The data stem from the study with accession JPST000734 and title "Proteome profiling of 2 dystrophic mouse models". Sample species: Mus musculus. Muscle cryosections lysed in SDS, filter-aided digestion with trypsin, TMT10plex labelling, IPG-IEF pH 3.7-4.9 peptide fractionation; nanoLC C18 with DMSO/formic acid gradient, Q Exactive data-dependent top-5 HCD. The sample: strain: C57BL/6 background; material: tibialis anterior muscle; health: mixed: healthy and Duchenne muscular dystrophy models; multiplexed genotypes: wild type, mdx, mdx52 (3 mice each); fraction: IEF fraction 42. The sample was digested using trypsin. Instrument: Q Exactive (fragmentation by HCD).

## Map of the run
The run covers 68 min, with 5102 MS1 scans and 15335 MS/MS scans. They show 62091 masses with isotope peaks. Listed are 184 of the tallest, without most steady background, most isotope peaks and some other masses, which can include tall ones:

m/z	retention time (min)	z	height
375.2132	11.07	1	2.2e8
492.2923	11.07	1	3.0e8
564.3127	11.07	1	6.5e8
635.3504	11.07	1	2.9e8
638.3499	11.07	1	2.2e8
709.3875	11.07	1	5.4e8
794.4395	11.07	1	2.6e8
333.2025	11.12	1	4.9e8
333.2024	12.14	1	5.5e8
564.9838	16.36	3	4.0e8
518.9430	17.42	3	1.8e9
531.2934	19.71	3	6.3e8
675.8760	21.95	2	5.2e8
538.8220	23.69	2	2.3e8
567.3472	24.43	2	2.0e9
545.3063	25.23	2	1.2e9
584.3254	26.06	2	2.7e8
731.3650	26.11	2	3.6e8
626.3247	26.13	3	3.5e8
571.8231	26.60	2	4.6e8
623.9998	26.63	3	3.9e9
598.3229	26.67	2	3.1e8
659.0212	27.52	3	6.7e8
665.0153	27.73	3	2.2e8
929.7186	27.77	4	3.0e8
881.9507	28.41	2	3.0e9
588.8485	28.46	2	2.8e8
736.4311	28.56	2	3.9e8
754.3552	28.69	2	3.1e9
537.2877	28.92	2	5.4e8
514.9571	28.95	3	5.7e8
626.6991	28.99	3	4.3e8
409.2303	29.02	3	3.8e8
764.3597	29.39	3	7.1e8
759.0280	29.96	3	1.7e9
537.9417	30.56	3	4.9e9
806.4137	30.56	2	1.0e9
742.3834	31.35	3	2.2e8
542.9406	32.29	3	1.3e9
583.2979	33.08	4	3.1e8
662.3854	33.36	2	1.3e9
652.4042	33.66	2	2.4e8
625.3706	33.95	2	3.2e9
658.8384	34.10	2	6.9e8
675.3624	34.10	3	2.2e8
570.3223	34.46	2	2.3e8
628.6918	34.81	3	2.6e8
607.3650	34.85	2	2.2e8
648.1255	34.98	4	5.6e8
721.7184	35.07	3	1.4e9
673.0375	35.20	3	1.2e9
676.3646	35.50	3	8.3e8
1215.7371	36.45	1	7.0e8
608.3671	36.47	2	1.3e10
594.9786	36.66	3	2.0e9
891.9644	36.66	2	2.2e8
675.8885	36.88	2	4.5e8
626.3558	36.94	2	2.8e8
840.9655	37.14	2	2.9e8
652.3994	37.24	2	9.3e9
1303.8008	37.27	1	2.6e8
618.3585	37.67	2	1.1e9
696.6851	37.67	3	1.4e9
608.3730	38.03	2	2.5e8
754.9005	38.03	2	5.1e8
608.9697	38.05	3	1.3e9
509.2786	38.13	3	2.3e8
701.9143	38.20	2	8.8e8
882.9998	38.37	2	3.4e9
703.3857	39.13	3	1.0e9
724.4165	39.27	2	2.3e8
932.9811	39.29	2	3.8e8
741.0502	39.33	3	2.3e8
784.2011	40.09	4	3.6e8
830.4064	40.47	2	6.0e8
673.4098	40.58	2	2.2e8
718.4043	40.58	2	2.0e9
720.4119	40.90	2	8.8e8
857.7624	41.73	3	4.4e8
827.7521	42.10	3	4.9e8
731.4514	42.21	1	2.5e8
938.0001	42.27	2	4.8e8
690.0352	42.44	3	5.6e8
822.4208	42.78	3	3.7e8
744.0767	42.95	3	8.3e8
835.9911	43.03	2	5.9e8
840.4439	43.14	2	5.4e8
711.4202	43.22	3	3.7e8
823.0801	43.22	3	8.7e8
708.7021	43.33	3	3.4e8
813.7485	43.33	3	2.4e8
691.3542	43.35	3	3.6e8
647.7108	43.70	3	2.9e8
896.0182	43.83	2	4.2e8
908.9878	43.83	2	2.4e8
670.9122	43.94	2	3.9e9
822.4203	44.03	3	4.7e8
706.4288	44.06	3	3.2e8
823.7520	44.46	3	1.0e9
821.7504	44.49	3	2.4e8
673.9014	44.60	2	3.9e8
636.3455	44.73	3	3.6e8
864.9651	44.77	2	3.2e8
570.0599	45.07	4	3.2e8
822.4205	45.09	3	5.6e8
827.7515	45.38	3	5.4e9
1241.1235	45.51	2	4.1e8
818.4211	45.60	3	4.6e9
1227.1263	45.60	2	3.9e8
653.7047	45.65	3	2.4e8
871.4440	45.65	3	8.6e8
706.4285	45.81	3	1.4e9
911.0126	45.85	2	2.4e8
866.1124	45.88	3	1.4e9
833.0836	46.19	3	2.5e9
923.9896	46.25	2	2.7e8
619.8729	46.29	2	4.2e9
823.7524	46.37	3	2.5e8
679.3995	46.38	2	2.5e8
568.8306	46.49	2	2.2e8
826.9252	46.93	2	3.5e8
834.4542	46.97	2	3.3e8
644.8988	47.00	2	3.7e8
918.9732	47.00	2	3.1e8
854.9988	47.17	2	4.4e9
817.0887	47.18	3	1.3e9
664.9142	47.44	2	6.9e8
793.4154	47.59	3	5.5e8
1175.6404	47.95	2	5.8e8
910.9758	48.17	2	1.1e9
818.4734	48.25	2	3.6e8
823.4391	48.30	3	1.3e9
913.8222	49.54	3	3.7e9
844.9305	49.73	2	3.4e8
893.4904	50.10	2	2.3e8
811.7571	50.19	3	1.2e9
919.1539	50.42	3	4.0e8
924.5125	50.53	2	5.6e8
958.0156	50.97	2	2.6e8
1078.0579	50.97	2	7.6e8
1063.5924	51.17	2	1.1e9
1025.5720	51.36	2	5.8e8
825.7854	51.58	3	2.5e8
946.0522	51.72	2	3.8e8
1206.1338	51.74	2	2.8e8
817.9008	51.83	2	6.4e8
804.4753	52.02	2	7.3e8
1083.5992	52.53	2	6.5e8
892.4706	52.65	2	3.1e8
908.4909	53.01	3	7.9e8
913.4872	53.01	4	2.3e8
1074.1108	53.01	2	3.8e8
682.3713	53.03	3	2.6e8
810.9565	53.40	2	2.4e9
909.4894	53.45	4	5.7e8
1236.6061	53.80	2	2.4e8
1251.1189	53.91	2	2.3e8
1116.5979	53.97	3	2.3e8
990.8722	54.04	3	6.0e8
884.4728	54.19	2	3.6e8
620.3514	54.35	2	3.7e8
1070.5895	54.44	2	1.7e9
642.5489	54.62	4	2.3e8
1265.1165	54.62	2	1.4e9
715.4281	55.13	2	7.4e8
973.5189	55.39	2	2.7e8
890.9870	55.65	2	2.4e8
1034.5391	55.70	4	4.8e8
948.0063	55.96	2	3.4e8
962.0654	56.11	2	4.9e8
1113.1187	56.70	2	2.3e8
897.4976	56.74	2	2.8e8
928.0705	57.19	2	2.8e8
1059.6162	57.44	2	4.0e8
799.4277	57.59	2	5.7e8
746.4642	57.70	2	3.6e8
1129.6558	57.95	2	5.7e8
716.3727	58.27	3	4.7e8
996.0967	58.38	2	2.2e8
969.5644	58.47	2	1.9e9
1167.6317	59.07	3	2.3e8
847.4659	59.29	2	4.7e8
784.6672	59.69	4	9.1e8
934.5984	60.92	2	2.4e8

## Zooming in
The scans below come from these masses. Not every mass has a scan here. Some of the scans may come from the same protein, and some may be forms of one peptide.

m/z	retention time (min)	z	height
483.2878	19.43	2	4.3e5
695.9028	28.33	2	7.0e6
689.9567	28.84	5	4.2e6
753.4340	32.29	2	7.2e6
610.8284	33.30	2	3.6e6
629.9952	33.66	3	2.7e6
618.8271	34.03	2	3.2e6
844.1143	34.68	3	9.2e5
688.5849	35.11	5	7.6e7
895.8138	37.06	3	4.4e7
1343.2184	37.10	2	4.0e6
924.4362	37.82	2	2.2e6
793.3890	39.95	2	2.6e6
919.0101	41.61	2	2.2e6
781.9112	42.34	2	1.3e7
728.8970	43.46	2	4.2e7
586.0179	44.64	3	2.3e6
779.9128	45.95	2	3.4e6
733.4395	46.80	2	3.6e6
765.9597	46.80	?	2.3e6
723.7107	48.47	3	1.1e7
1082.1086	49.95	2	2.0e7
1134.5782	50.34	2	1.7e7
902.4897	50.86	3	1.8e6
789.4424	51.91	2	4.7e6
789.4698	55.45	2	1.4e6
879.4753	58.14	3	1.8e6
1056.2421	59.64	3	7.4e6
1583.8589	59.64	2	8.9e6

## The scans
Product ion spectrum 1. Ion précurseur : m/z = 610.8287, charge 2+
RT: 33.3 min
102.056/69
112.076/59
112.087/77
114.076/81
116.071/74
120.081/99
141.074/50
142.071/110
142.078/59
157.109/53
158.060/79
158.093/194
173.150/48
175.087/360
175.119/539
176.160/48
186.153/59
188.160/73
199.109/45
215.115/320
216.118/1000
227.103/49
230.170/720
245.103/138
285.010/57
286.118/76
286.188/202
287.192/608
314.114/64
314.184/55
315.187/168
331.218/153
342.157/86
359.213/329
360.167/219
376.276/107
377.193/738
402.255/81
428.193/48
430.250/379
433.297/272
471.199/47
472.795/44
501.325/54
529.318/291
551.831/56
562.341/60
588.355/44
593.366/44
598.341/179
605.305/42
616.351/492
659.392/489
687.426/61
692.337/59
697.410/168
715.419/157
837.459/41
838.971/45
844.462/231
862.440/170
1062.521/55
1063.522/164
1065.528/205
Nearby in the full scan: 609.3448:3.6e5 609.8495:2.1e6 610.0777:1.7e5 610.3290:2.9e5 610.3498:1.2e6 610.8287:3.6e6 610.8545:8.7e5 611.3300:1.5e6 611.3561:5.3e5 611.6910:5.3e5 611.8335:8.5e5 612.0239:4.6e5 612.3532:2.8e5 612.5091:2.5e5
Suggested sequence: (tmt)-EAVSVEW(ox)R (90%)
Explained peaks: imm E at 102.056 | imm R-NH3 at 112.087 | y1-H2O at 157.109 | y1-NH3 at 158.093 | y1 at 175.119 | tag ion at 230.170 | a1 at 331.218 | b1 at 359.213 | y2-NH3 at 360.167 | y2 at 377.193 | a2 at 402.255 | b2 at 430.250 | a3 at 501.325 | b3 at 529.318 | a4 at 588.355 | b4-H2O at 598.341 | y4 at 605.305 | b4 at 616.351 | a5 at 687.426 | y5 at 692.337 | b5-H2O at 697.410 | b5 at 715.419 | b6 at 844.462 | y7 at 862.440

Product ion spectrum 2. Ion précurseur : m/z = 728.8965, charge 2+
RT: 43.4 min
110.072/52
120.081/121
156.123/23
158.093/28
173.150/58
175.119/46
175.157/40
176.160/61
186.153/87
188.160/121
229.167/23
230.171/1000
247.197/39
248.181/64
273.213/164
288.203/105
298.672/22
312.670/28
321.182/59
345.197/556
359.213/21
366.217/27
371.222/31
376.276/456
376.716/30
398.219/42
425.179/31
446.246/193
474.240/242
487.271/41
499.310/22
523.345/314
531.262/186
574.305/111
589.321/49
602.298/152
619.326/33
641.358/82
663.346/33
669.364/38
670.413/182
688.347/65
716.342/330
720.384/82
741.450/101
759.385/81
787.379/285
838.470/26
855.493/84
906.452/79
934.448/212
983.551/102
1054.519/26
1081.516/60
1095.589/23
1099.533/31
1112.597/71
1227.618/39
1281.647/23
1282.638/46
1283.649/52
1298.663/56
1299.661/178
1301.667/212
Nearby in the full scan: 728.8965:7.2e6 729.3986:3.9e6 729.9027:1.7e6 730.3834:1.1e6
Suggested sequence: (tmt)-DEGANAFFK(tmt) (99%)
Explained peaks: imm F at 120.081 | tag ion at 230.171 | b1 at 345.197 | y1 at 376.276 | a2 at 446.246 | b2 at 474.240 | y2 at 523.345 | b3 at 531.262 | a4 at 574.305 | b4 at 602.298 | y3 at 670.413 | a5 at 688.347 | b5 at 716.342 | prec-NH3^2 at 720.384 | y4 at 741.450 | a6 at 759.385 | b6 at 787.379 | y5-NH3 at 838.470 | y5 at 855.493 | a7 at 906.452 | b7 at 934.448 | y7 at 983.551 | b8 at 1081.516 | y8 at 1112.597

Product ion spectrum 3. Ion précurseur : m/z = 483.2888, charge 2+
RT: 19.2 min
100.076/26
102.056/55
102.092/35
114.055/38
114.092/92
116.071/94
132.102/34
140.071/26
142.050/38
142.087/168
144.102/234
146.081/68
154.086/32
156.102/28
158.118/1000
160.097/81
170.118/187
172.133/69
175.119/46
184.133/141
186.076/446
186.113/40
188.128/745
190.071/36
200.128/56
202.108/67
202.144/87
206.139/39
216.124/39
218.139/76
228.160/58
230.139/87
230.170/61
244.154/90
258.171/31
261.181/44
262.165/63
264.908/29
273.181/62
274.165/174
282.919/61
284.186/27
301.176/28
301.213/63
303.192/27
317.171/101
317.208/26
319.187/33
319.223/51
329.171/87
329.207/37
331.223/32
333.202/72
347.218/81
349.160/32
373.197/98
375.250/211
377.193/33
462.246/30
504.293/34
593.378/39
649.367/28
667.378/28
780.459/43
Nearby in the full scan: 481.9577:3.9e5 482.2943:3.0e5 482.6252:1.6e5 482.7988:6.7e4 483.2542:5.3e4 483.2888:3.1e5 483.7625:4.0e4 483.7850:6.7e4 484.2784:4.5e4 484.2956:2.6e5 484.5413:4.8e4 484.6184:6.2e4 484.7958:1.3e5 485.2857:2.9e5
Suggested sequence: unassigned

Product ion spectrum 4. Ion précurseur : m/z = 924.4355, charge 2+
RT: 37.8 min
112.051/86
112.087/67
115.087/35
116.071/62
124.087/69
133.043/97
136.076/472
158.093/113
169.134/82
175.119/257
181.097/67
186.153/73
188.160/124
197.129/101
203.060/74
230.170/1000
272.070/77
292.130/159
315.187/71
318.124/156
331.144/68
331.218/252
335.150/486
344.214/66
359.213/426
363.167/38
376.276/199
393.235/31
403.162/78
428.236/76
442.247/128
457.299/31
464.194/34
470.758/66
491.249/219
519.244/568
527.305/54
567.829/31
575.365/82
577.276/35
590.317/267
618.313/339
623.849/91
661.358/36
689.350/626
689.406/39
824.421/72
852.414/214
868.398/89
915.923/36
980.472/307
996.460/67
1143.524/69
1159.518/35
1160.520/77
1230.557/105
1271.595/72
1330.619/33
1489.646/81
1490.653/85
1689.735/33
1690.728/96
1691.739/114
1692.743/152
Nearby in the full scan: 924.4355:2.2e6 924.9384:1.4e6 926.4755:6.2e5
Suggested sequence: (tmt)-EC(cam)VAYQYQLEC(cam)R (99%)
Explained peaks: imm R-NH3 at 112.087 | imm C(cam) at 133.043 | imm Y at 136.076 | y1-NH3 at 158.093 | y1 at 175.119 | tag ion at 230.170 | internal YQ at 292.130 | y2-NH3 at 318.124 | internal C(cam)VA at 331.144 | a1 at 331.218 | y2 at 335.150 | b1 at 359.213 | internal AYQ at 363.167 | internal LEC(cam) at 403.162 | y3 at 464.194 | a2 at 491.249 | b2 at 519.244 | y4 at 577.276 | a3 at 590.317 | b3 at 618.313 | a4 at 661.358 | b4 at 689.350 | a5 at 824.421 | b5 at 852.414 | y6 at 868.398 | prec-NH3^2 at 915.923 | b6 at 980.472 | y7 at 996.460 | y8 at 1159.518 | y9 at 1230.557 | b8 at 1271.595 | y11 at 1489.646 | y11 isotope at 1490.653

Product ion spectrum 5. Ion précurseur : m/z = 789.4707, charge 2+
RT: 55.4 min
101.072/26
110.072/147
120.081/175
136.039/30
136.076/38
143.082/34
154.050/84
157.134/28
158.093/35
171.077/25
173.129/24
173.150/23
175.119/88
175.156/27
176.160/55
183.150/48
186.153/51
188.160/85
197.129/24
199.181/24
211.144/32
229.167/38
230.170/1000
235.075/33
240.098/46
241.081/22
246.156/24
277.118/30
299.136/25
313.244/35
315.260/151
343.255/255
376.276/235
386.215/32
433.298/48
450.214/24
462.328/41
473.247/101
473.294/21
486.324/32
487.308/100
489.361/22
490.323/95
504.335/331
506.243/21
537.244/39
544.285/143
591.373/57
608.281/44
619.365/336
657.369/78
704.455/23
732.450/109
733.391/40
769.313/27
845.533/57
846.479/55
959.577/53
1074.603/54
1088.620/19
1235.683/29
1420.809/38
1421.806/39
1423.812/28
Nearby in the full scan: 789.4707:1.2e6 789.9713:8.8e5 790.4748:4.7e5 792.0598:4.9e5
Suggested sequence: (tmt)-LFEILNDQK(tmt) (99%)
Explained peaks: imm Q at 101.072 | imm F at 120.081 | tag ion at 230.170 | internal FE at 277.118 | a1 at 315.260 | b1 at 343.255 | y1 at 376.276 | a2 at 462.328 | y2-H2O at 486.324 | y2-NH3 at 487.308 | b2 at 490.323 | y2 at 504.335 | a3 at 591.373 | b3 at 619.365 | a4 at 704.455 | b4 at 732.450 | b5 at 845.533 | b6 at 959.577 | b7 at 1074.603 | y7 at 1088.620 | y8 at 1235.683

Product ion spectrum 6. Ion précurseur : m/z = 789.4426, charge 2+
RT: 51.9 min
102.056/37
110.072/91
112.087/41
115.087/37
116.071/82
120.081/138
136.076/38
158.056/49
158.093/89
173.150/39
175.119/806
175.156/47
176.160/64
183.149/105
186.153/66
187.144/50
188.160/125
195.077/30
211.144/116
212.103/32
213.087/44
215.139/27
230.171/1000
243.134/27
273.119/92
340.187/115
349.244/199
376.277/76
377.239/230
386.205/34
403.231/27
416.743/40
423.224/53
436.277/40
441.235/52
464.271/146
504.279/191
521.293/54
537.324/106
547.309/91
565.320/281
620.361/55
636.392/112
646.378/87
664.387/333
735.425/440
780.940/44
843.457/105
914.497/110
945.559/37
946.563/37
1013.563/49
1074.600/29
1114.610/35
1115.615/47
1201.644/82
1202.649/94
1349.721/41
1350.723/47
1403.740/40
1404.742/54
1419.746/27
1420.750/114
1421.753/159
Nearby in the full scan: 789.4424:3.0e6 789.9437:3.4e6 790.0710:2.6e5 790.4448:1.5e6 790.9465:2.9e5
Suggested sequence: (tmt)-FSTVAPLETLDR (99%)
Explained peaks: imm E at 102.056 | imm R-NH3 at 112.087 | imm F at 120.081 | y1-NH3 at 158.093 | y1 at 175.119 | internal PL-CO at 183.149 | internal TL-CO at 187.144 | internal PL at 211.144 | internal TL at 215.139 | tag ion at 230.171 | internal LE at 243.134 | y2-NH3 at 273.119 | internal PLE at 340.187 | a1 at 349.244 | b1 at 377.239 | y3-NH3 at 386.205 | y3 at 403.231 | a2 at 436.277 | internal PLET at 441.235 | b2 at 464.271 | y4 at 504.279 | a3 at 537.324 | b3-H2O at 547.309 | b3 at 565.320 | a4 at 636.392 | b4-H2O at 646.378 | b4 at 664.387 | b5 at 735.425 | y7 at 843.457 | y8 at 914.497 | b7 at 945.559 | b7 isotope at 946.563 | y9 at 1013.563 | b8 at 1074.600 | y10 at 1114.610 | y10 isotope at 1115.615 | y11 at 1201.644 | y11 isotope at 1202.649

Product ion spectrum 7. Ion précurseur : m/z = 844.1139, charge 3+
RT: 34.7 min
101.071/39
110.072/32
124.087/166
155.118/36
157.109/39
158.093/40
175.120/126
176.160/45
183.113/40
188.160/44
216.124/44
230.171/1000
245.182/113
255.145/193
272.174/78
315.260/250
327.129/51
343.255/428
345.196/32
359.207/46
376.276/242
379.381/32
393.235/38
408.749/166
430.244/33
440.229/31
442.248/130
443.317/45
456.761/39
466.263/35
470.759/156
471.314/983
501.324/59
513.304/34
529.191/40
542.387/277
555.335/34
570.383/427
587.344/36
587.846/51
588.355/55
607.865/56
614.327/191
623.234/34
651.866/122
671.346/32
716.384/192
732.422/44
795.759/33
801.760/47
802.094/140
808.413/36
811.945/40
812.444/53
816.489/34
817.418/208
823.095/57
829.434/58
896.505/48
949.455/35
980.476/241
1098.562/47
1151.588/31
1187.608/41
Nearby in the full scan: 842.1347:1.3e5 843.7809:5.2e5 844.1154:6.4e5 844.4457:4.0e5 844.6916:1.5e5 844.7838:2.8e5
Suggested sequence: (tmt)-LQVPGGDSDEETK(tmt)TPSASPR selected as M+1 (99%)
Explained peaks: imm Q at 101.071 | y1-H2O at 157.109 | y1-NH3 at 158.093 | y1 at 175.120 | tag ion at 230.171 | y2-NH3 at 255.145 | y2 at 272.174 | a1 at 315.260 | internal PGGD at 327.129 | b1 at 343.255 | y3 at 359.207 | y4 at 430.244 | a2 at 443.317 | b2 at 471.314 | internal PGGDSD at 529.191 | a3 at 542.387 | b3 at 570.383 | y9^2 at 587.344 | y9^2 isotope at 587.846 | internal ETK(tmt) at 588.355 | y6 at 614.327 | y10^2 at 651.866 | y11^2 at 716.384 | y13-H2O^2 at 808.413 | y13^2 at 817.418 | b7 at 896.505 | y17^2 at 980.476 | b9 at 1098.562

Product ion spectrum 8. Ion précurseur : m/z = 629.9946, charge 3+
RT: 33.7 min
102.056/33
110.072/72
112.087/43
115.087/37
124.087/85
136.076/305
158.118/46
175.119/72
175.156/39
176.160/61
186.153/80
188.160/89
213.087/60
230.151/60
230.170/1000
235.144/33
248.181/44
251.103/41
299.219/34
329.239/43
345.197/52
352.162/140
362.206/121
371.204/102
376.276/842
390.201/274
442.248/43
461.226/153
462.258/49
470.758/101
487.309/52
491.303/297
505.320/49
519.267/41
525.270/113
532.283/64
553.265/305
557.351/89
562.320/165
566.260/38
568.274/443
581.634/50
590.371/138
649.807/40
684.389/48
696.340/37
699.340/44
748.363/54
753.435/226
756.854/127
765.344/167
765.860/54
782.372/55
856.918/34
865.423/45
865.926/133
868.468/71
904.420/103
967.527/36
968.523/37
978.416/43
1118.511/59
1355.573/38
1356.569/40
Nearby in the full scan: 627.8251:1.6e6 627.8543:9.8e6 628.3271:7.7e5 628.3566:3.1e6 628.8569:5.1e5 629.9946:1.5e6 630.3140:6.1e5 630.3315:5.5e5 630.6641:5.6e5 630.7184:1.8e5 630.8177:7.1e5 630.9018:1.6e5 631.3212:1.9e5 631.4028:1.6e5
Suggested sequence: (tmt)-C(cam)YPDRVDYVDK(tmt) (99%)
Explained peaks: imm R-NH3 at 112.087 | imm Y at 136.076 | internal PD at 213.087 | tag ion at 230.170 | a1 at 362.206 | internal DRV at 371.204 | y1 at 376.276 | b1 at 390.201 | b5^2 at 461.226 | y2 at 491.303 | a2 at 525.270 | b2 at 553.265 | y7^2 at 562.320 | b7^2 at 568.274 | y3 at 590.371 | b8^2 at 649.807 | b9^2 at 699.340 | y4 at 753.435 | b10^2 at 756.854 | b4 at 765.344 | y5 at 868.468 | b5-NH3 at 904.420 | y6 at 967.527 | y6 isotope at 968.523 | b7-NH3 at 1118.511

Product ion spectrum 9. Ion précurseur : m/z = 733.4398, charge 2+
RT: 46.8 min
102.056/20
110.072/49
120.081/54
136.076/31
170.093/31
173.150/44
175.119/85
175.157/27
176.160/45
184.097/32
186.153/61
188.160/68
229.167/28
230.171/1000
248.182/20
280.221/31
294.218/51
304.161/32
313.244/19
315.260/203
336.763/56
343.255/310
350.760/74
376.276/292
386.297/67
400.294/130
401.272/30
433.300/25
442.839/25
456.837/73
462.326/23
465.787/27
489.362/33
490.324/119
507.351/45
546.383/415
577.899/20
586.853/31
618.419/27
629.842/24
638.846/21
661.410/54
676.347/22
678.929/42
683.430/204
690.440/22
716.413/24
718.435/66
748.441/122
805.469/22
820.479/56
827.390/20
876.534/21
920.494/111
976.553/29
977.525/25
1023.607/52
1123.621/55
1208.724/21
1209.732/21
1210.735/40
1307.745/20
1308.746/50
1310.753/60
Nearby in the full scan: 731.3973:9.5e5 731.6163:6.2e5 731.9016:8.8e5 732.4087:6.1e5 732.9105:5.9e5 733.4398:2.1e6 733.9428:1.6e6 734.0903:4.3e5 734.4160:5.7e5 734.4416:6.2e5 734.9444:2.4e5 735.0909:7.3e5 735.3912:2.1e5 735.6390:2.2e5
Suggested sequence: (tmt)-IFK(succ)SDGLK(tmt) (90%)
Explained peaks: imm F at 120.081 | tag ion at 230.171 | a1 at 315.260 | b1 at 343.255 | y1 at 376.276 | a2 at 462.326 | y2 at 489.362 | b2 at 490.324 | y3 at 546.383 | y4 at 661.410 | a3 at 690.440 | b3 at 718.435 | y5 at 748.441 | b4 at 805.469 | b5 at 920.494 | y6 at 976.553 | b6 at 977.525 | y7 at 1123.621

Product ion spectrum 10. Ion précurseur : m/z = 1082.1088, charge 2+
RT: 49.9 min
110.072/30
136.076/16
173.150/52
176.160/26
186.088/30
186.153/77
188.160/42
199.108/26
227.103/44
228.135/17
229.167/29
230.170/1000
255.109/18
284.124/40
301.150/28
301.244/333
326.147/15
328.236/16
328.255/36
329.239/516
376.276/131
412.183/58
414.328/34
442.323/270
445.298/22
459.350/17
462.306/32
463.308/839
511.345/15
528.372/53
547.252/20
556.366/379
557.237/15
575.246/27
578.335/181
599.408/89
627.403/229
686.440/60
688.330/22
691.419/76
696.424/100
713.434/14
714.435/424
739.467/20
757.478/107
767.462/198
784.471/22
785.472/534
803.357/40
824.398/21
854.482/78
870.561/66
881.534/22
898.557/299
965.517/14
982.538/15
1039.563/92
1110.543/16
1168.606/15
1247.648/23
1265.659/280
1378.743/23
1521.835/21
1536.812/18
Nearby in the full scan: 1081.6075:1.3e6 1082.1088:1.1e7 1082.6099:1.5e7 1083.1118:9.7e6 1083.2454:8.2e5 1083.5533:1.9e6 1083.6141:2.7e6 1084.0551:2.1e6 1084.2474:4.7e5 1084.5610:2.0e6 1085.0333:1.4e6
Suggested sequence: (tmt)-VLNASAIPEGQYIDSK(tmt) (99%)
Explained peaks: imm Y at 136.076 | internal NA at 186.088 | internal PE-CO at 199.108 | internal PE at 227.103 | internal LN at 228.135 | tag ion at 230.170 | internal PEG at 284.124 | a1 at 301.244 | b1 at 329.239 | y1 at 376.276 | internal PEGQ at 412.183 | a2 at 414.328 | b2 at 442.323 | y2-H2O at 445.298 | y2 at 463.308 | a3 at 528.372 | b3 at 556.366 | internal PEGQY at 575.246 | y3 at 578.335 | a4 at 599.408 | b4 at 627.403 | a5 at 686.440 | internal PEGQYI at 688.330 | y4 at 691.419 | b5-H2O at 696.424 | b5 at 714.435 | a6 at 757.478 | b6-H2O at 767.462 | b6 at 785.472 | y5 at 854.482 | a7 at 870.561 | b7-NH3 at 881.534 | b7 at 898.557 | y6-NH3 at 965.517 | y6 at 982.538 | y7 at 1039.563 | y8 at 1168.606 | y9-H2O at 1247.648 | y9 at 1265.659 | y10 at 1378.743 | y12 at 1536.812

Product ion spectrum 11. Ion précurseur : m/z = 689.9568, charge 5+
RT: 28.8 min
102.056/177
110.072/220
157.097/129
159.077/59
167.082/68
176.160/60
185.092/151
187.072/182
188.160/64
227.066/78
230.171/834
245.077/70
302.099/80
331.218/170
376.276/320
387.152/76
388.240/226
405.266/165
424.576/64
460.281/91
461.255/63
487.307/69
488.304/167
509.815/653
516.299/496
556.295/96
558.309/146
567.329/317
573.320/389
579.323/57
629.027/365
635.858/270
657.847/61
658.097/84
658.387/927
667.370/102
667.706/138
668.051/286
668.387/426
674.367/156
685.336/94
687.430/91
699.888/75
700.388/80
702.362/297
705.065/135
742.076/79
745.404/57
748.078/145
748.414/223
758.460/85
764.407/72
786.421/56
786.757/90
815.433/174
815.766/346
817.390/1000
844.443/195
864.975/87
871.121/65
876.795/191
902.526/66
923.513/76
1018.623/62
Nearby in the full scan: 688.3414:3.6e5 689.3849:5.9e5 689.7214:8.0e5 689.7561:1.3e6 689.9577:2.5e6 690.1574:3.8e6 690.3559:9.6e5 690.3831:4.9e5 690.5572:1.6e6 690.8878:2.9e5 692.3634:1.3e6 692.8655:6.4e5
Suggested sequence: (tmt)-TGQGEDPSSDELDK(tmt)EQHDVTNATRK(tmt) selected as M+1 (99%)
Explained peaks: imm E at 102.056 | imm H at 110.072 | internal PS-CO at 157.097 | internal GE-CO at 159.077 | internal PS-H2O at 167.082 | internal PS at 185.092 | internal GE at 187.072 | internal ED-H2O at 227.066 | tag ion at 230.171 | internal ED at 245.077 | internal GED at 302.099 | b1 at 331.218 | y1 at 376.276 | internal DPSS at 387.152 | b2 at 388.240 | y6^2 at 460.281 | internal K(tmt)E at 487.307 | a3 at 488.304 | y7^2 at 509.815 | b3 at 516.299 | b4-NH3 at 556.295 | y8^2 at 567.329 | b4 at 573.320 | y12^3 at 629.027 | y9^2 at 635.858 | y13^3 at 667.370 | y13^3 isotope at 667.706 | a5 at 674.367 | b5-NH3 at 685.336 | y4-NH3 at 687.430 | y10^2 at 699.888 | y10^2 isotope at 700.388 | b5 at 702.362 | y14^3 at 705.065 | y15^3 at 748.078 | y15^3 isotope at 748.414 | y11^2 at 764.407 | y16^3 at 786.421 | y16^3 isotope at 786.757 | y17^3 at 815.433 | y17^3 isotope at 815.766 | b6 at 817.390 | y18^3 at 844.443 | y19^3 at 876.795 | y6-NH3 at 902.526 | y7 at 1018.623

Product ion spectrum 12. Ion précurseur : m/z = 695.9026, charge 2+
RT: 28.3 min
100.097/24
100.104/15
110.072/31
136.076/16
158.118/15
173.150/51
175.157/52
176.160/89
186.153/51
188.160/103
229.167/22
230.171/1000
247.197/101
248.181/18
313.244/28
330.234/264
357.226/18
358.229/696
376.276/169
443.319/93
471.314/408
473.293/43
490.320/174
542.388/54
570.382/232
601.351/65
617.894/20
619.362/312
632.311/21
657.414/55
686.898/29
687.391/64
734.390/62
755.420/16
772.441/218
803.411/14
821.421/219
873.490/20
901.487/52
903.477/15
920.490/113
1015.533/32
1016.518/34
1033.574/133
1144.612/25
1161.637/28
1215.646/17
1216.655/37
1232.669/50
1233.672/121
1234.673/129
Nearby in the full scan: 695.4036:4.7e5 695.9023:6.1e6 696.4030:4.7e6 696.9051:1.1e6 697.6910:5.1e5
Suggested sequence: (tmt)-QLVSDENK(tmt) (99%)
Explained peaks: tag ion at 230.171 | a1 at 330.234 | b1 at 358.229 | y1 at 376.276 | a2 at 443.319 | b2 at 471.314 | y2-NH3 at 473.293 | y2 at 490.320 | a3 at 542.388 | b3 at 570.382 | y3-H2O at 601.351 | y3 at 619.362 | b4 at 657.414 | prec-H2O^2 at 686.898 | prec-NH3^2 at 687.391 | y4 at 734.390 | b5-NH3 at 755.420 | b5 at 772.441 | y5-H2O at 803.411 | y5 at 821.421 | a6 at 873.490 | b6 at 901.487 | y6 at 920.490 | b7 at 1015.533 | y7 at 1033.574

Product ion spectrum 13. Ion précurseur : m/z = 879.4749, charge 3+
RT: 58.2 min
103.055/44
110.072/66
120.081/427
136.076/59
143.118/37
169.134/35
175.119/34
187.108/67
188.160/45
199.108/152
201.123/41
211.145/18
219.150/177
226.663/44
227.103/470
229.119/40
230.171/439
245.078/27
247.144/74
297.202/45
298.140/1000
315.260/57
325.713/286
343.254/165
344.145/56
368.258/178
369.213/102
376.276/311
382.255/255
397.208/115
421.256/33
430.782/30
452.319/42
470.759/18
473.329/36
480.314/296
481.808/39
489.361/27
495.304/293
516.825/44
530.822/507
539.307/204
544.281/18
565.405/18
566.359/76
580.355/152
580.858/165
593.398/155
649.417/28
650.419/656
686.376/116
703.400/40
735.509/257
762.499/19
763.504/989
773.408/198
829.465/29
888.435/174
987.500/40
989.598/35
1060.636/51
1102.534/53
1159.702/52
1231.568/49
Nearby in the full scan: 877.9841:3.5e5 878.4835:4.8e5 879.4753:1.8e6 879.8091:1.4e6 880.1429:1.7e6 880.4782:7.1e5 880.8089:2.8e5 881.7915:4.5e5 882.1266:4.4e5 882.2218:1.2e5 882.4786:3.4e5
Suggested sequence: (tmt)-LHLGIPEAVFVEDVDSFM(diox)K(tmt) (90%)
Explained peaks: imm H at 110.072 | imm F at 120.081 | internal PE-CO at 199.108 | internal VE-CO at 201.123 | internal IP at 211.145 | internal VF-CO at 219.150 | internal PE at 227.103 | internal VE at 229.119 | tag ion at 230.171 | internal ED at 245.078 | internal VF at 247.144 | b3^2 at 297.202 | internal PEA at 298.140 | a1 at 315.260 | b4^2 at 325.713 | b1 at 343.254 | internal VED at 344.145 | y1 at 376.276 | b5^2 at 382.255 | internal GIPE at 397.208 | internal HLGI at 421.256 | b6^2 at 430.782 | a2 at 452.319 | b2 at 480.314 | b7^2 at 495.304 | b8^2 at 530.822 | y2 at 539.307 | internal PEAVF at 544.281 | a3 at 565.405 | b9^2 at 580.355 | b9^2 isotope at 580.858 | b3 at 593.398 | b4 at 650.419 | y3 at 686.376 | a5 at 735.509 | b5 at 763.504 | y4 at 773.408 | y5 at 888.435 | y6 at 987.500 | b7 at 989.598 | b8 at 1060.636 | y7 at 1102.534 | b9 at 1159.702 | y8 at 1231.568

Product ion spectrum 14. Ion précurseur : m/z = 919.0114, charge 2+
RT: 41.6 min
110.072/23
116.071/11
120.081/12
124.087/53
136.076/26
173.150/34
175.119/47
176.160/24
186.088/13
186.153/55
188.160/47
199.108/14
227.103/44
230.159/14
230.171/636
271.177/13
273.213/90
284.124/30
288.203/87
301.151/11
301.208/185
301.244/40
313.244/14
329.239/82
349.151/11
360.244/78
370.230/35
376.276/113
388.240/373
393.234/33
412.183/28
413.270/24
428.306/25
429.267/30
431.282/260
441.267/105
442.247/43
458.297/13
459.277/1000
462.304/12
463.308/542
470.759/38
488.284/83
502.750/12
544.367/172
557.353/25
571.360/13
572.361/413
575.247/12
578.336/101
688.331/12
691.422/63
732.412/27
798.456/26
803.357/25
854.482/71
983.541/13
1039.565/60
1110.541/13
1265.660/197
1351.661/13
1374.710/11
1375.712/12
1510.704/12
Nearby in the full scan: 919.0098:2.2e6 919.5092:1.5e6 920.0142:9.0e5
Relative to scan 10, the neutral mass is about 326.19 Da lighter. Shared peaks include that scan's y1, y2, y3, y4, y5, y7 and y9. Moved by the same mass: scan 10's b4 to 301.208 (b1 here), b5 to 388.240 (b2 here), b6 to 459.277 (b3 here), b7 to 572.361 (b4 here).
Suggested sequence: (tmt)-ASAIPEGQYIDSK(tmt) (99%)
Explained peaks: imm Y at 136.076 | internal GQ at 186.088 | internal PE-CO at 199.108 | internal PE at 227.103 | tag ion at 230.171 | a1 at 273.213 | internal PEG at 284.124 | b1 at 301.208 | internal GQY at 349.151 | a2 at 360.244 | b2-H2O at 370.230 | y1 at 376.276 | b2 at 388.240 | internal PEGQ at 412.183 | a3 at 431.282 | b3-H2O at 441.267 | b3 at 459.277 | y2 at 463.308 | a4 at 544.367 | b4 at 572.361 | internal PEGQY at 575.247 | y3 at 578.336 | internal PEGQYI at 688.331 | y4 at 691.422 | b6 at 798.456 | y5 at 854.482 | b8 at 983.541 | y7 at 1039.565 | y9 at 1265.660 | b11 at 1374.710 | b11 isotope at 1375.712

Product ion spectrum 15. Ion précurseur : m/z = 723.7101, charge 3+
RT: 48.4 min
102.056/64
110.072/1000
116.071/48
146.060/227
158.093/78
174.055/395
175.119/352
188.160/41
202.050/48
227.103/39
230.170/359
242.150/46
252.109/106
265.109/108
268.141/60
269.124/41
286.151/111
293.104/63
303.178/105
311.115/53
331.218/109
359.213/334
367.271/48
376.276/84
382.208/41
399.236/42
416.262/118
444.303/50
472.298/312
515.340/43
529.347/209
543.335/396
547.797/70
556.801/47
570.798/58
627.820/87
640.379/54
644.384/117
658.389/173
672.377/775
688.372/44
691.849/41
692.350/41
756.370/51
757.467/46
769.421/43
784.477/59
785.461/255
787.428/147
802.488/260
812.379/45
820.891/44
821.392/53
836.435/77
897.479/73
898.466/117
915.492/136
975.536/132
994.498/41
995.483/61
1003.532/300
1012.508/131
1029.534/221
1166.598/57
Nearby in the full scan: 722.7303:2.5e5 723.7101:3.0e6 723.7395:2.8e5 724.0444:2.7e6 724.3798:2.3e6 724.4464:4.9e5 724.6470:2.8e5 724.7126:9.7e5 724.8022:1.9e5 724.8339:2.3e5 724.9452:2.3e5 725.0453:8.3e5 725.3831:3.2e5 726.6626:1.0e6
Suggested sequence: (tmt)-ELAELW(diox)HNQEELLQR (90%)
Explained peaks: imm E at 102.056 | imm H at 110.072 | y1-NH3 at 158.093 | y1 at 175.119 | tag ion at 230.170 | internal LQ at 242.150 | internal HN at 252.109 | y2-NH3 at 286.151 | y2 at 303.178 | a1 at 331.218 | b1 at 359.213 | y3-NH3 at 399.236 | y3 at 416.262 | a2 at 444.303 | b2 at 472.298 | a3 at 515.340 | y4 at 529.347 | b3 at 543.335 | b7^2 at 570.798 | b8^2 at 627.820 | y5-H2O at 640.379 | a4 at 644.384 | y5 at 658.389 | b4 at 672.377 | b9^2 at 691.849 | b9^2 isotope at 692.350 | b10^2 at 756.370 | a5 at 757.467 | y6-H2O at 769.421 | b5 at 785.461 | y6 at 787.428 | b11-NH3^2 at 812.379 | b11^2 at 820.891 | b11^2 isotope at 821.392 | y7-H2O at 897.479 | y7-NH3 at 898.466 | y7 at 915.492 | a6 at 975.536 | b6 at 1003.532 | y8-NH3 at 1012.508 | y8 at 1029.534 | y9 at 1166.598

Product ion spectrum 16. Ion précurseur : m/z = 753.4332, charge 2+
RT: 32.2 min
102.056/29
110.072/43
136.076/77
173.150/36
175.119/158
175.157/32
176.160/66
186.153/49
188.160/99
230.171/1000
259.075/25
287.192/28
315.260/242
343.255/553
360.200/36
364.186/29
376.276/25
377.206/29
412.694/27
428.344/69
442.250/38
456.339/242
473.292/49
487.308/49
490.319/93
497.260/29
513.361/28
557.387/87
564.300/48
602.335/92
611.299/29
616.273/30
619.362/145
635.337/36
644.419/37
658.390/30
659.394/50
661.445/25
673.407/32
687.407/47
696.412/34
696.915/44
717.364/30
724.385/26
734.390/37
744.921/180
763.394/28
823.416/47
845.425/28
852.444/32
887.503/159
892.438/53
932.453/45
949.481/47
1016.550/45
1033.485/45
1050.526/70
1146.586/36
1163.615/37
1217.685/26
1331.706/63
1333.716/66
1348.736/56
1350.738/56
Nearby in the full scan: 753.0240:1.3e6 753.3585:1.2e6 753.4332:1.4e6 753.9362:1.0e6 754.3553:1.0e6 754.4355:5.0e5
Suggested sequence: (tmt)-LITSQDEK(tmt)N (99%)
Explained peaks: imm E at 102.056 | tag ion at 230.171 | a1 at 315.260 | b1 at 343.255 | a2 at 428.344 | b2 at 456.339 | y2-NH3 at 473.292 | internal EK(tmt) at 487.308 | y2 at 490.319 | b3 at 557.387 | y3-NH3 at 602.335 | y3 at 619.362 | b4 at 644.419 | b8^2 at 687.407 | y4-NH3 at 717.364 | y4 at 734.390 | prec-NH3^2 at 744.921 | y5-NH3 at 845.425 | b6 at 887.503 | y6-NH3 at 932.453 | y6 at 949.481 | b7 at 1016.550 | y7 at 1050.526 | y8-NH3 at 1146.586 | y8 at 1163.615

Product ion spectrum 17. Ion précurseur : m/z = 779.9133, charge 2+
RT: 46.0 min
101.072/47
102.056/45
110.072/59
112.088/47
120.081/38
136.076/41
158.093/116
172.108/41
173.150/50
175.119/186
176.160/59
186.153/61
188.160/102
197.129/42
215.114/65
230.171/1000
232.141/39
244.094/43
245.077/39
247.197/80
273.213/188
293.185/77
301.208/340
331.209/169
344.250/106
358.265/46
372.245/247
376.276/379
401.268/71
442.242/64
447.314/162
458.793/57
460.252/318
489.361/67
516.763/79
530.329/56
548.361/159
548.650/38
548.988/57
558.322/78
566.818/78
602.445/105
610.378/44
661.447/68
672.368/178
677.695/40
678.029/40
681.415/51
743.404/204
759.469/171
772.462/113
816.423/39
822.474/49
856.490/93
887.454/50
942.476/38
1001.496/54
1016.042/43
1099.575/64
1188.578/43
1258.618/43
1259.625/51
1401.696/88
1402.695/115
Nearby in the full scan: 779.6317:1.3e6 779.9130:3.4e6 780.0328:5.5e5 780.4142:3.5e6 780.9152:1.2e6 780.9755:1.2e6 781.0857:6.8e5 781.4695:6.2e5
Suggested sequence: (tmt)-AAWNALQDEVGR (99%)
Explained peaks: imm Q at 101.072 | imm E at 102.056 | imm R-NH3 at 112.088 | y1-NH3 at 158.093 | y1 at 175.119 | y2-NH3 at 215.114 | tag ion at 230.171 | y2 at 232.141 | a1 at 273.213 | b1 at 301.208 | y3 at 331.209 | a2 at 344.250 | b2 at 372.245 | y4-H2O at 442.242 | y4 at 460.252 | a3 at 530.329 | b3 at 558.322 | b4 at 672.368 | b5 at 743.404 | y7 at 816.423 | b6 at 856.490 | y8 at 887.454 | y9 at 1001.496 | b8 at 1099.575 | y11 at 1258.618 | y11 isotope at 1259.625

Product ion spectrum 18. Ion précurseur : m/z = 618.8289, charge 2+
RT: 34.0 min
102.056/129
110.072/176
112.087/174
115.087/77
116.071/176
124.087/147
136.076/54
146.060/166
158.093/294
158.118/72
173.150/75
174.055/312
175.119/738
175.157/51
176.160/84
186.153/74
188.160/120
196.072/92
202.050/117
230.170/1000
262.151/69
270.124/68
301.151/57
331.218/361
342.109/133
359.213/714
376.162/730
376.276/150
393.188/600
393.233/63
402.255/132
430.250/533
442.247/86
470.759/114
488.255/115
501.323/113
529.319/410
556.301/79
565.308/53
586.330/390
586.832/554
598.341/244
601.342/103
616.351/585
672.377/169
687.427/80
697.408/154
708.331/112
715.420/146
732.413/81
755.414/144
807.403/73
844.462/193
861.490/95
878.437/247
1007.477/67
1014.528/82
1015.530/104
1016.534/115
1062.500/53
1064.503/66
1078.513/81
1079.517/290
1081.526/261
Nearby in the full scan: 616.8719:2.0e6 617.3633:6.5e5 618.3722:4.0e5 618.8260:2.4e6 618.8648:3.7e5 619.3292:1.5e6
Against scan 1, this peptide measures about 16.00 Da heavier. Shared peaks include that scan's b1, b2, b3, b4, b5, b6 and y1. Shifted by that mass: that scan's y2 to 393.188, y5 to 708.331, y7 to 878.437.
Suggested sequence: (tmt)-EAVSVEW(diox)R (90%)
Explained peaks: imm E at 102.056 | imm R-NH3 at 112.087 | y1-NH3 at 158.093 | y1 at 175.119 | tag ion at 230.170 | a1 at 331.218 | b1 at 359.213 | y2-NH3 at 376.162 | y2 at 393.188 | a2 at 402.255 | b2 at 430.250 | a3 at 501.323 | b3 at 529.319 | b4-H2O at 598.341 | b4 at 616.351 | a5 at 687.427 | b5-H2O at 697.408 | y5 at 708.331 | b5 at 715.420 | y6 at 807.403 | b6 at 844.462 | y7 at 878.437

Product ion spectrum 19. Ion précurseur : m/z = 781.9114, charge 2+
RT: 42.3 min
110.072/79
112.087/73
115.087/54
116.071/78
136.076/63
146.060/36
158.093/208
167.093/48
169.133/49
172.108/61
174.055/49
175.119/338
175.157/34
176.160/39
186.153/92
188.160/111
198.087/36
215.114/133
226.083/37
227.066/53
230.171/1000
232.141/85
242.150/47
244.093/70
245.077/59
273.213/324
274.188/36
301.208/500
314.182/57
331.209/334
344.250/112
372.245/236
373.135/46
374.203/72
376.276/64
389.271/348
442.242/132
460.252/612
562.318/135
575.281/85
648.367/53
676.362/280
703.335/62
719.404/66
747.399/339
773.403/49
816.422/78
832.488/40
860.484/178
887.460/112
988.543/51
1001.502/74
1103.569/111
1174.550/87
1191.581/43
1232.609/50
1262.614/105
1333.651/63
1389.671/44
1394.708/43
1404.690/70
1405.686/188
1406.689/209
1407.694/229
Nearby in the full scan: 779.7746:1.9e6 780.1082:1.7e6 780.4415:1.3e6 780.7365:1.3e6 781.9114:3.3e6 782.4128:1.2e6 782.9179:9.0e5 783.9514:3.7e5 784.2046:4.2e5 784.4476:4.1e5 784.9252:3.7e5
Compared with scan 17, this peptide measures about 4.00 Da heavier. The peaks in common include that scan's b2, y1, y2, y3, y4, y7, y8 and y9. Shifted by that mass: scan 17's b3 to 562.318, b4 to 676.362, b5 to 747.399, b6 to 860.484, b8 to 1103.569.
Suggested sequence: (tmt)-AAW(kyn)NALQDEVGR (90%)
Explained peaks: imm R-NH3 at 112.087 | y1-NH3 at 158.093 | y1 at 175.119 | y2-NH3 at 215.114 | internal DE-H2O at 227.066 | tag ion at 230.171 | y2 at 232.141 | internal LQ at 242.150 | internal QD at 244.093 | internal DE at 245.077 | a1 at 273.213 | b1 at 301.208 | y3-NH3 at 314.182 | y3 at 331.209 | a2 at 344.250 | b2 at 372.245 | internal QDE at 373.135 | y4-H2O at 442.242 | y4 at 460.252 | b3 at 562.318 | y5 at 575.281 | a4 at 648.367 | b4 at 676.362 | y6 at 703.335 | a5 at 719.404 | b5 at 747.399 | prec-NH3^2 at 773.403 | y7 at 816.422 | a6 at 832.488 | b6 at 860.484 | y8 at 887.460 | b7 at 988.543 | y9 at 1001.502 | b8 at 1103.569 | y10-NH3 at 1174.550 | y10 at 1191.581 | b9 at 1232.609 | y11 at 1262.614

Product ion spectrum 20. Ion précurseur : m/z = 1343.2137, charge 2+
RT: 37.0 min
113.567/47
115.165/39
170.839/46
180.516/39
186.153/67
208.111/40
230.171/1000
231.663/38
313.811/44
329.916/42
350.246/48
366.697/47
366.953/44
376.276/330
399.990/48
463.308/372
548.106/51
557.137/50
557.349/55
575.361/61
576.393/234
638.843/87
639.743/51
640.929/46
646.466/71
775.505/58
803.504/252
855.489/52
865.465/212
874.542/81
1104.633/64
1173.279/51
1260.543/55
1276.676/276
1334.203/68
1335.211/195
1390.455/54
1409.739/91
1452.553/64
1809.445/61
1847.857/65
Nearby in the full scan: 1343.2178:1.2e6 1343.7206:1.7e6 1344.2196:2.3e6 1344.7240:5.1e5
Suggested sequence: (tmt)-SK(tmt)EATEGDTTTLQC(cam)ELSK(tmt) (90%)
Explained peaks: tag ion at 230.171 | y1 at 376.276 | y2 at 463.308 | y3 at 576.393 | a2 at 646.466 | a3 at 775.505 | b3 at 803.504 | y5 at 865.465 | b4 at 874.542 | b6 at 1104.633 | b8 at 1276.676 | prec-H2O^2 at 1334.203

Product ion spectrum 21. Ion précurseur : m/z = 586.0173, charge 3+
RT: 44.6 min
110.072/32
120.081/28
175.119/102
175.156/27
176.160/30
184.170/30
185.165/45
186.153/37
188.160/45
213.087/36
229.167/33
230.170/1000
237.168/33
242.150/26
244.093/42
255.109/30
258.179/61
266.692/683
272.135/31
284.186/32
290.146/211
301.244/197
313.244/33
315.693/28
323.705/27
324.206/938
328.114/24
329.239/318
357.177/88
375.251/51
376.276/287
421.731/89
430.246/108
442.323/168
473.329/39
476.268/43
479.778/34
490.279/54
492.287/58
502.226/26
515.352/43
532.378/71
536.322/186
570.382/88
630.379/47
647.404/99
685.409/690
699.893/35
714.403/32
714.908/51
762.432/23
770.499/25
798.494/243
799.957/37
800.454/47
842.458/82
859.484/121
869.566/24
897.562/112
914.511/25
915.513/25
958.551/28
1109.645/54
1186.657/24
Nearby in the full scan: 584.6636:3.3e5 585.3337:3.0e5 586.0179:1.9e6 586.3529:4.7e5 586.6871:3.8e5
Suggested sequence: (tmt)-VLQDLVPDDRK(tmt) (99%)
Explained peaks: internal PD at 213.087 | tag ion at 230.170 | internal LQ at 242.150 | internal QD at 244.093 | y2-NH3^2 at 258.179 | y2^2 at 266.692 | internal DR at 272.135 | a1 at 301.244 | y3-NH3^2 at 315.693 | y3^2 at 324.206 | internal PDD at 328.114 | b1 at 329.239 | internal LQD at 357.177 | y1 at 376.276 | y5-NH3^2 at 421.731 | y5^2 at 430.246 | b2 at 442.323 | y6^2 at 479.778 | y2-NH3 at 515.352 | y2 at 532.378 | y7^2 at 536.322 | b3 at 570.382 | y3-NH3 at 630.379 | y3 at 647.404 | b4 at 685.409 | y10^2 at 714.403 | y10^2 isotope at 714.908 | y4 at 762.432 | a5 at 770.499 | b5 at 798.494 | y5-NH3 at 842.458 | y5 at 859.484 | a6 at 869.566 | b6 at 897.562 | y6 at 958.551 | b8 at 1109.645 | y8 at 1186.657

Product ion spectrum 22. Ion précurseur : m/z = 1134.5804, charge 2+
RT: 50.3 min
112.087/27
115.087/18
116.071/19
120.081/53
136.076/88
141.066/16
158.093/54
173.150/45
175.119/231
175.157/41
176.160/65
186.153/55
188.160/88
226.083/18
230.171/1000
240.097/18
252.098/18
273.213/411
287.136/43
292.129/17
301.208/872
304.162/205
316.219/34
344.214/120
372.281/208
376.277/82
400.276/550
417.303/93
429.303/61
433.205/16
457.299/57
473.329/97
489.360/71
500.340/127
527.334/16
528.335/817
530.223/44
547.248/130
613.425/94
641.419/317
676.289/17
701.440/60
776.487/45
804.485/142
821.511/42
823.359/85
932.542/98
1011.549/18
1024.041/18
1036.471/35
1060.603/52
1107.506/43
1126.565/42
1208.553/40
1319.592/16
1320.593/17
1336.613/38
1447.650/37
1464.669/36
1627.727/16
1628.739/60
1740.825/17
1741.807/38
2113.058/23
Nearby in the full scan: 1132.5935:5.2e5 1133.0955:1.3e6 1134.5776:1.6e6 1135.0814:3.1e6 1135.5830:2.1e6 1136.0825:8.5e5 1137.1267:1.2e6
Suggested sequence: (tmt)-AVQLYQQTANVFENEER (99%)
Explained peaks: imm R-NH3 at 112.087 | imm F at 120.081 | imm Y at 136.076 | y1-NH3 at 158.093 | y1 at 175.119 | tag ion at 230.171 | a1 at 273.213 | y2-NH3 at 287.136 | internal YQ at 292.129 | b1 at 301.208 | y2 at 304.162 | a2 at 372.281 | b2 at 400.276 | y3 at 433.205 | a3 at 500.340 | b3 at 528.335 | y4-NH3 at 530.223 | y4 at 547.248 | a4 at 613.425 | b4 at 641.419 | y5 at 676.289 | a5 at 776.487 | b5 at 804.485 | y6 at 823.359 | b6 at 932.542 | y8 at 1036.471 | b7 at 1060.603 | y9 at 1107.506 | y10 at 1208.553 | y11-NH3 at 1319.592 | y11-NH3 isotope at 1320.593 | y11 at 1336.613 | y12-NH3 at 1447.650 | y12 at 1464.669 | y13 at 1627.727 | y14 at 1740.825

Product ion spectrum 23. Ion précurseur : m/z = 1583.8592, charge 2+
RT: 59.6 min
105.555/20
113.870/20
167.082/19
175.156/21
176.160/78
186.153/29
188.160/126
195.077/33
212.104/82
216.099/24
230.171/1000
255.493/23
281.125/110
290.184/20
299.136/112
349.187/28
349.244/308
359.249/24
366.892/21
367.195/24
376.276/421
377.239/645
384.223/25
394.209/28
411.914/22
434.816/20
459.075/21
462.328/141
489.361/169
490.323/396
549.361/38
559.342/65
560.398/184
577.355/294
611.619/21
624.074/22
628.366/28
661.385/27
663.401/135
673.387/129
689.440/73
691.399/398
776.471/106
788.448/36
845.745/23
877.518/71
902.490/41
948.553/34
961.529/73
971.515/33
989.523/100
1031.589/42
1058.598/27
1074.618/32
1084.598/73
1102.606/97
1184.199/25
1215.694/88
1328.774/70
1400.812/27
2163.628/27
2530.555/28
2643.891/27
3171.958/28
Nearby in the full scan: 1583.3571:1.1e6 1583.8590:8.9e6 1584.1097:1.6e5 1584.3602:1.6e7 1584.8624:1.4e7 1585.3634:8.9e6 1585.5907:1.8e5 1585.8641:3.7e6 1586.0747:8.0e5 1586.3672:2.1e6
Suggested sequence: (tmt)-FISNPNSIILAVTAANTDM(ox)ATSEALK(tmt) (99%)
Explained peaks: internal NP at 212.104 | internal NT at 216.099 | tag ion at 230.171 | internal SNP-H2O at 281.125 | internal SNP at 299.136 | a1 at 349.244 | y1-NH3 at 359.249 | y1 at 376.276 | b1 at 377.239 | a2 at 462.328 | y2 at 489.361 | b2 at 490.323 | a3 at 549.361 | b3-H2O at 559.342 | y3 at 560.398 | b3 at 577.355 | a4 at 663.401 | b4-H2O at 673.387 | y4 at 689.440 | b4 at 691.399 | y5 at 776.471 | b5 at 788.448 | y6 at 877.518 | b6 at 902.490 | y7 at 948.553 | a7 at 961.529 | b7-H2O at 971.515 | b7 at 989.523 | y8-CH4SO at 1031.589 | a8 at 1074.618 | b8-H2O at 1084.598 | b8 at 1102.606 | b9 at 1215.694 | b10 at 1328.774

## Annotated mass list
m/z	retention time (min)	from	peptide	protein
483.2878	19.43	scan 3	no label	-
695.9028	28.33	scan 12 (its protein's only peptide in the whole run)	(tmt)-QLVSDENK(tmt)	Mrpl3 (rests on one peptide)
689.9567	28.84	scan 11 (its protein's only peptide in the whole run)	(tmt)-TGQGEDPSSDELDK(tmt)EQHDVTNATRK(tmt) selected as M+1	Ufl1 (rests on one peptide)
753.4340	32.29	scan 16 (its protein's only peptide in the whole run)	(tmt)-LITSQDEK(tmt)N	Ppp1r3a (rests on one peptide)
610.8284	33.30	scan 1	(tmt)-EAVSVEW(ox)R	Obscn
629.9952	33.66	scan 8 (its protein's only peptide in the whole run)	(tmt)-C(cam)YPDRVDYVDK(tmt)	Vps35 (rests on one peptide)
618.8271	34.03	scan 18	(tmt)-EAVSVEW(diox)R	Obscn
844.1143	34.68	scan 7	(tmt)-LQVPGGDSDEETK(tmt)TPSASPR selected as M+1	Obscn
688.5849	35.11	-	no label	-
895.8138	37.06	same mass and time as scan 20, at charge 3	(tmt)-SK(tmt)EATEGDTTTLQC(cam)ELSK(tmt)	Obscn
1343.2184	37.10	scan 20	(tmt)-SK(tmt)EATEGDTTTLQC(cam)ELSK(tmt)	Obscn
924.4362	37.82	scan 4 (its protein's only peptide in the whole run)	(tmt)-EC(cam)VAYQYQLEC(cam)R	Sync (rests on one peptide)
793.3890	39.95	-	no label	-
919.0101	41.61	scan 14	(tmt)-ASAIPEGQYIDSK(tmt)	Myh2
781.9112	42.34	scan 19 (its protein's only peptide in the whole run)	(tmt)-AAW(kyn)NALQDEVGR	Opa3 (rests on one peptide)
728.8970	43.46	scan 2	(tmt)-DEGANAFFK(tmt)	Slc25a4
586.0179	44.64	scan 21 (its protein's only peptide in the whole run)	(tmt)-VLQDLVPDDRK(tmt)	Znf512 (rests on one peptide)
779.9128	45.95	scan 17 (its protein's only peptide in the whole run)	(tmt)-AAWNALQDEVGR	Opa3 (rests on one peptide)
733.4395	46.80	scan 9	(tmt)-IFK(succ)SDGLK(tmt)	Slc25a4
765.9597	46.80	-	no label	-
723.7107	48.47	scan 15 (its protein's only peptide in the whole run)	(tmt)-ELAELW(diox)HNQEELLQR	Edc4 (rests on one peptide)
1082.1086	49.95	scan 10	(tmt)-VLNASAIPEGQYIDSK(tmt)	Myh2
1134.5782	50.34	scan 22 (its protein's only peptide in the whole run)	(tmt)-AVQLYQQTANVFENEER	Napg (rests on one peptide)
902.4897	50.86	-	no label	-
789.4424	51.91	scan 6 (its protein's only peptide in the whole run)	(tmt)-FSTVAPLETLDR	Aebp1 (rests on one peptide)
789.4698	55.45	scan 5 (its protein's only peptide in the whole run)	(tmt)-LFEILNDQK(tmt)	Ddx59 (rests on one peptide)
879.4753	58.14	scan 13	(tmt)-LHLGIPEAVFVEDVDSFM(diox)K(tmt)	Vbp1
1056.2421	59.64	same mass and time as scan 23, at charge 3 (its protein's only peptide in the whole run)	(tmt)-FISNPNSIILAVTAANTDM(ox)ATSEALK(tmt)	Dnm1l (rests on one peptide)
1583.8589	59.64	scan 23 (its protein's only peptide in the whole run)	(tmt)-FISNPNSIILAVTAANTDM(ox)ATSEALK(tmt)	Dnm1l (rests on one peptide)

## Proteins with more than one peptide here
- Scans 1, 7, 18 and 20: 3 peptides of Obscurin (Obscn, A2AAJ9). These scans cover residues 3802-3819, 4950-4957 and 6505-6524 of its 8886 residues.
- Scans 2 and 9: 2 peptides of ADP/ATP translocase 1 (Slc25a4, P48962). These scans cover residues 164-171 and 264-272 of its 298 residues.
- Scans 10 and 14: 2 peptides of Myosin-2 (Myh2, G3UW82). These scans cover residues 731-746 of its 1942 residues.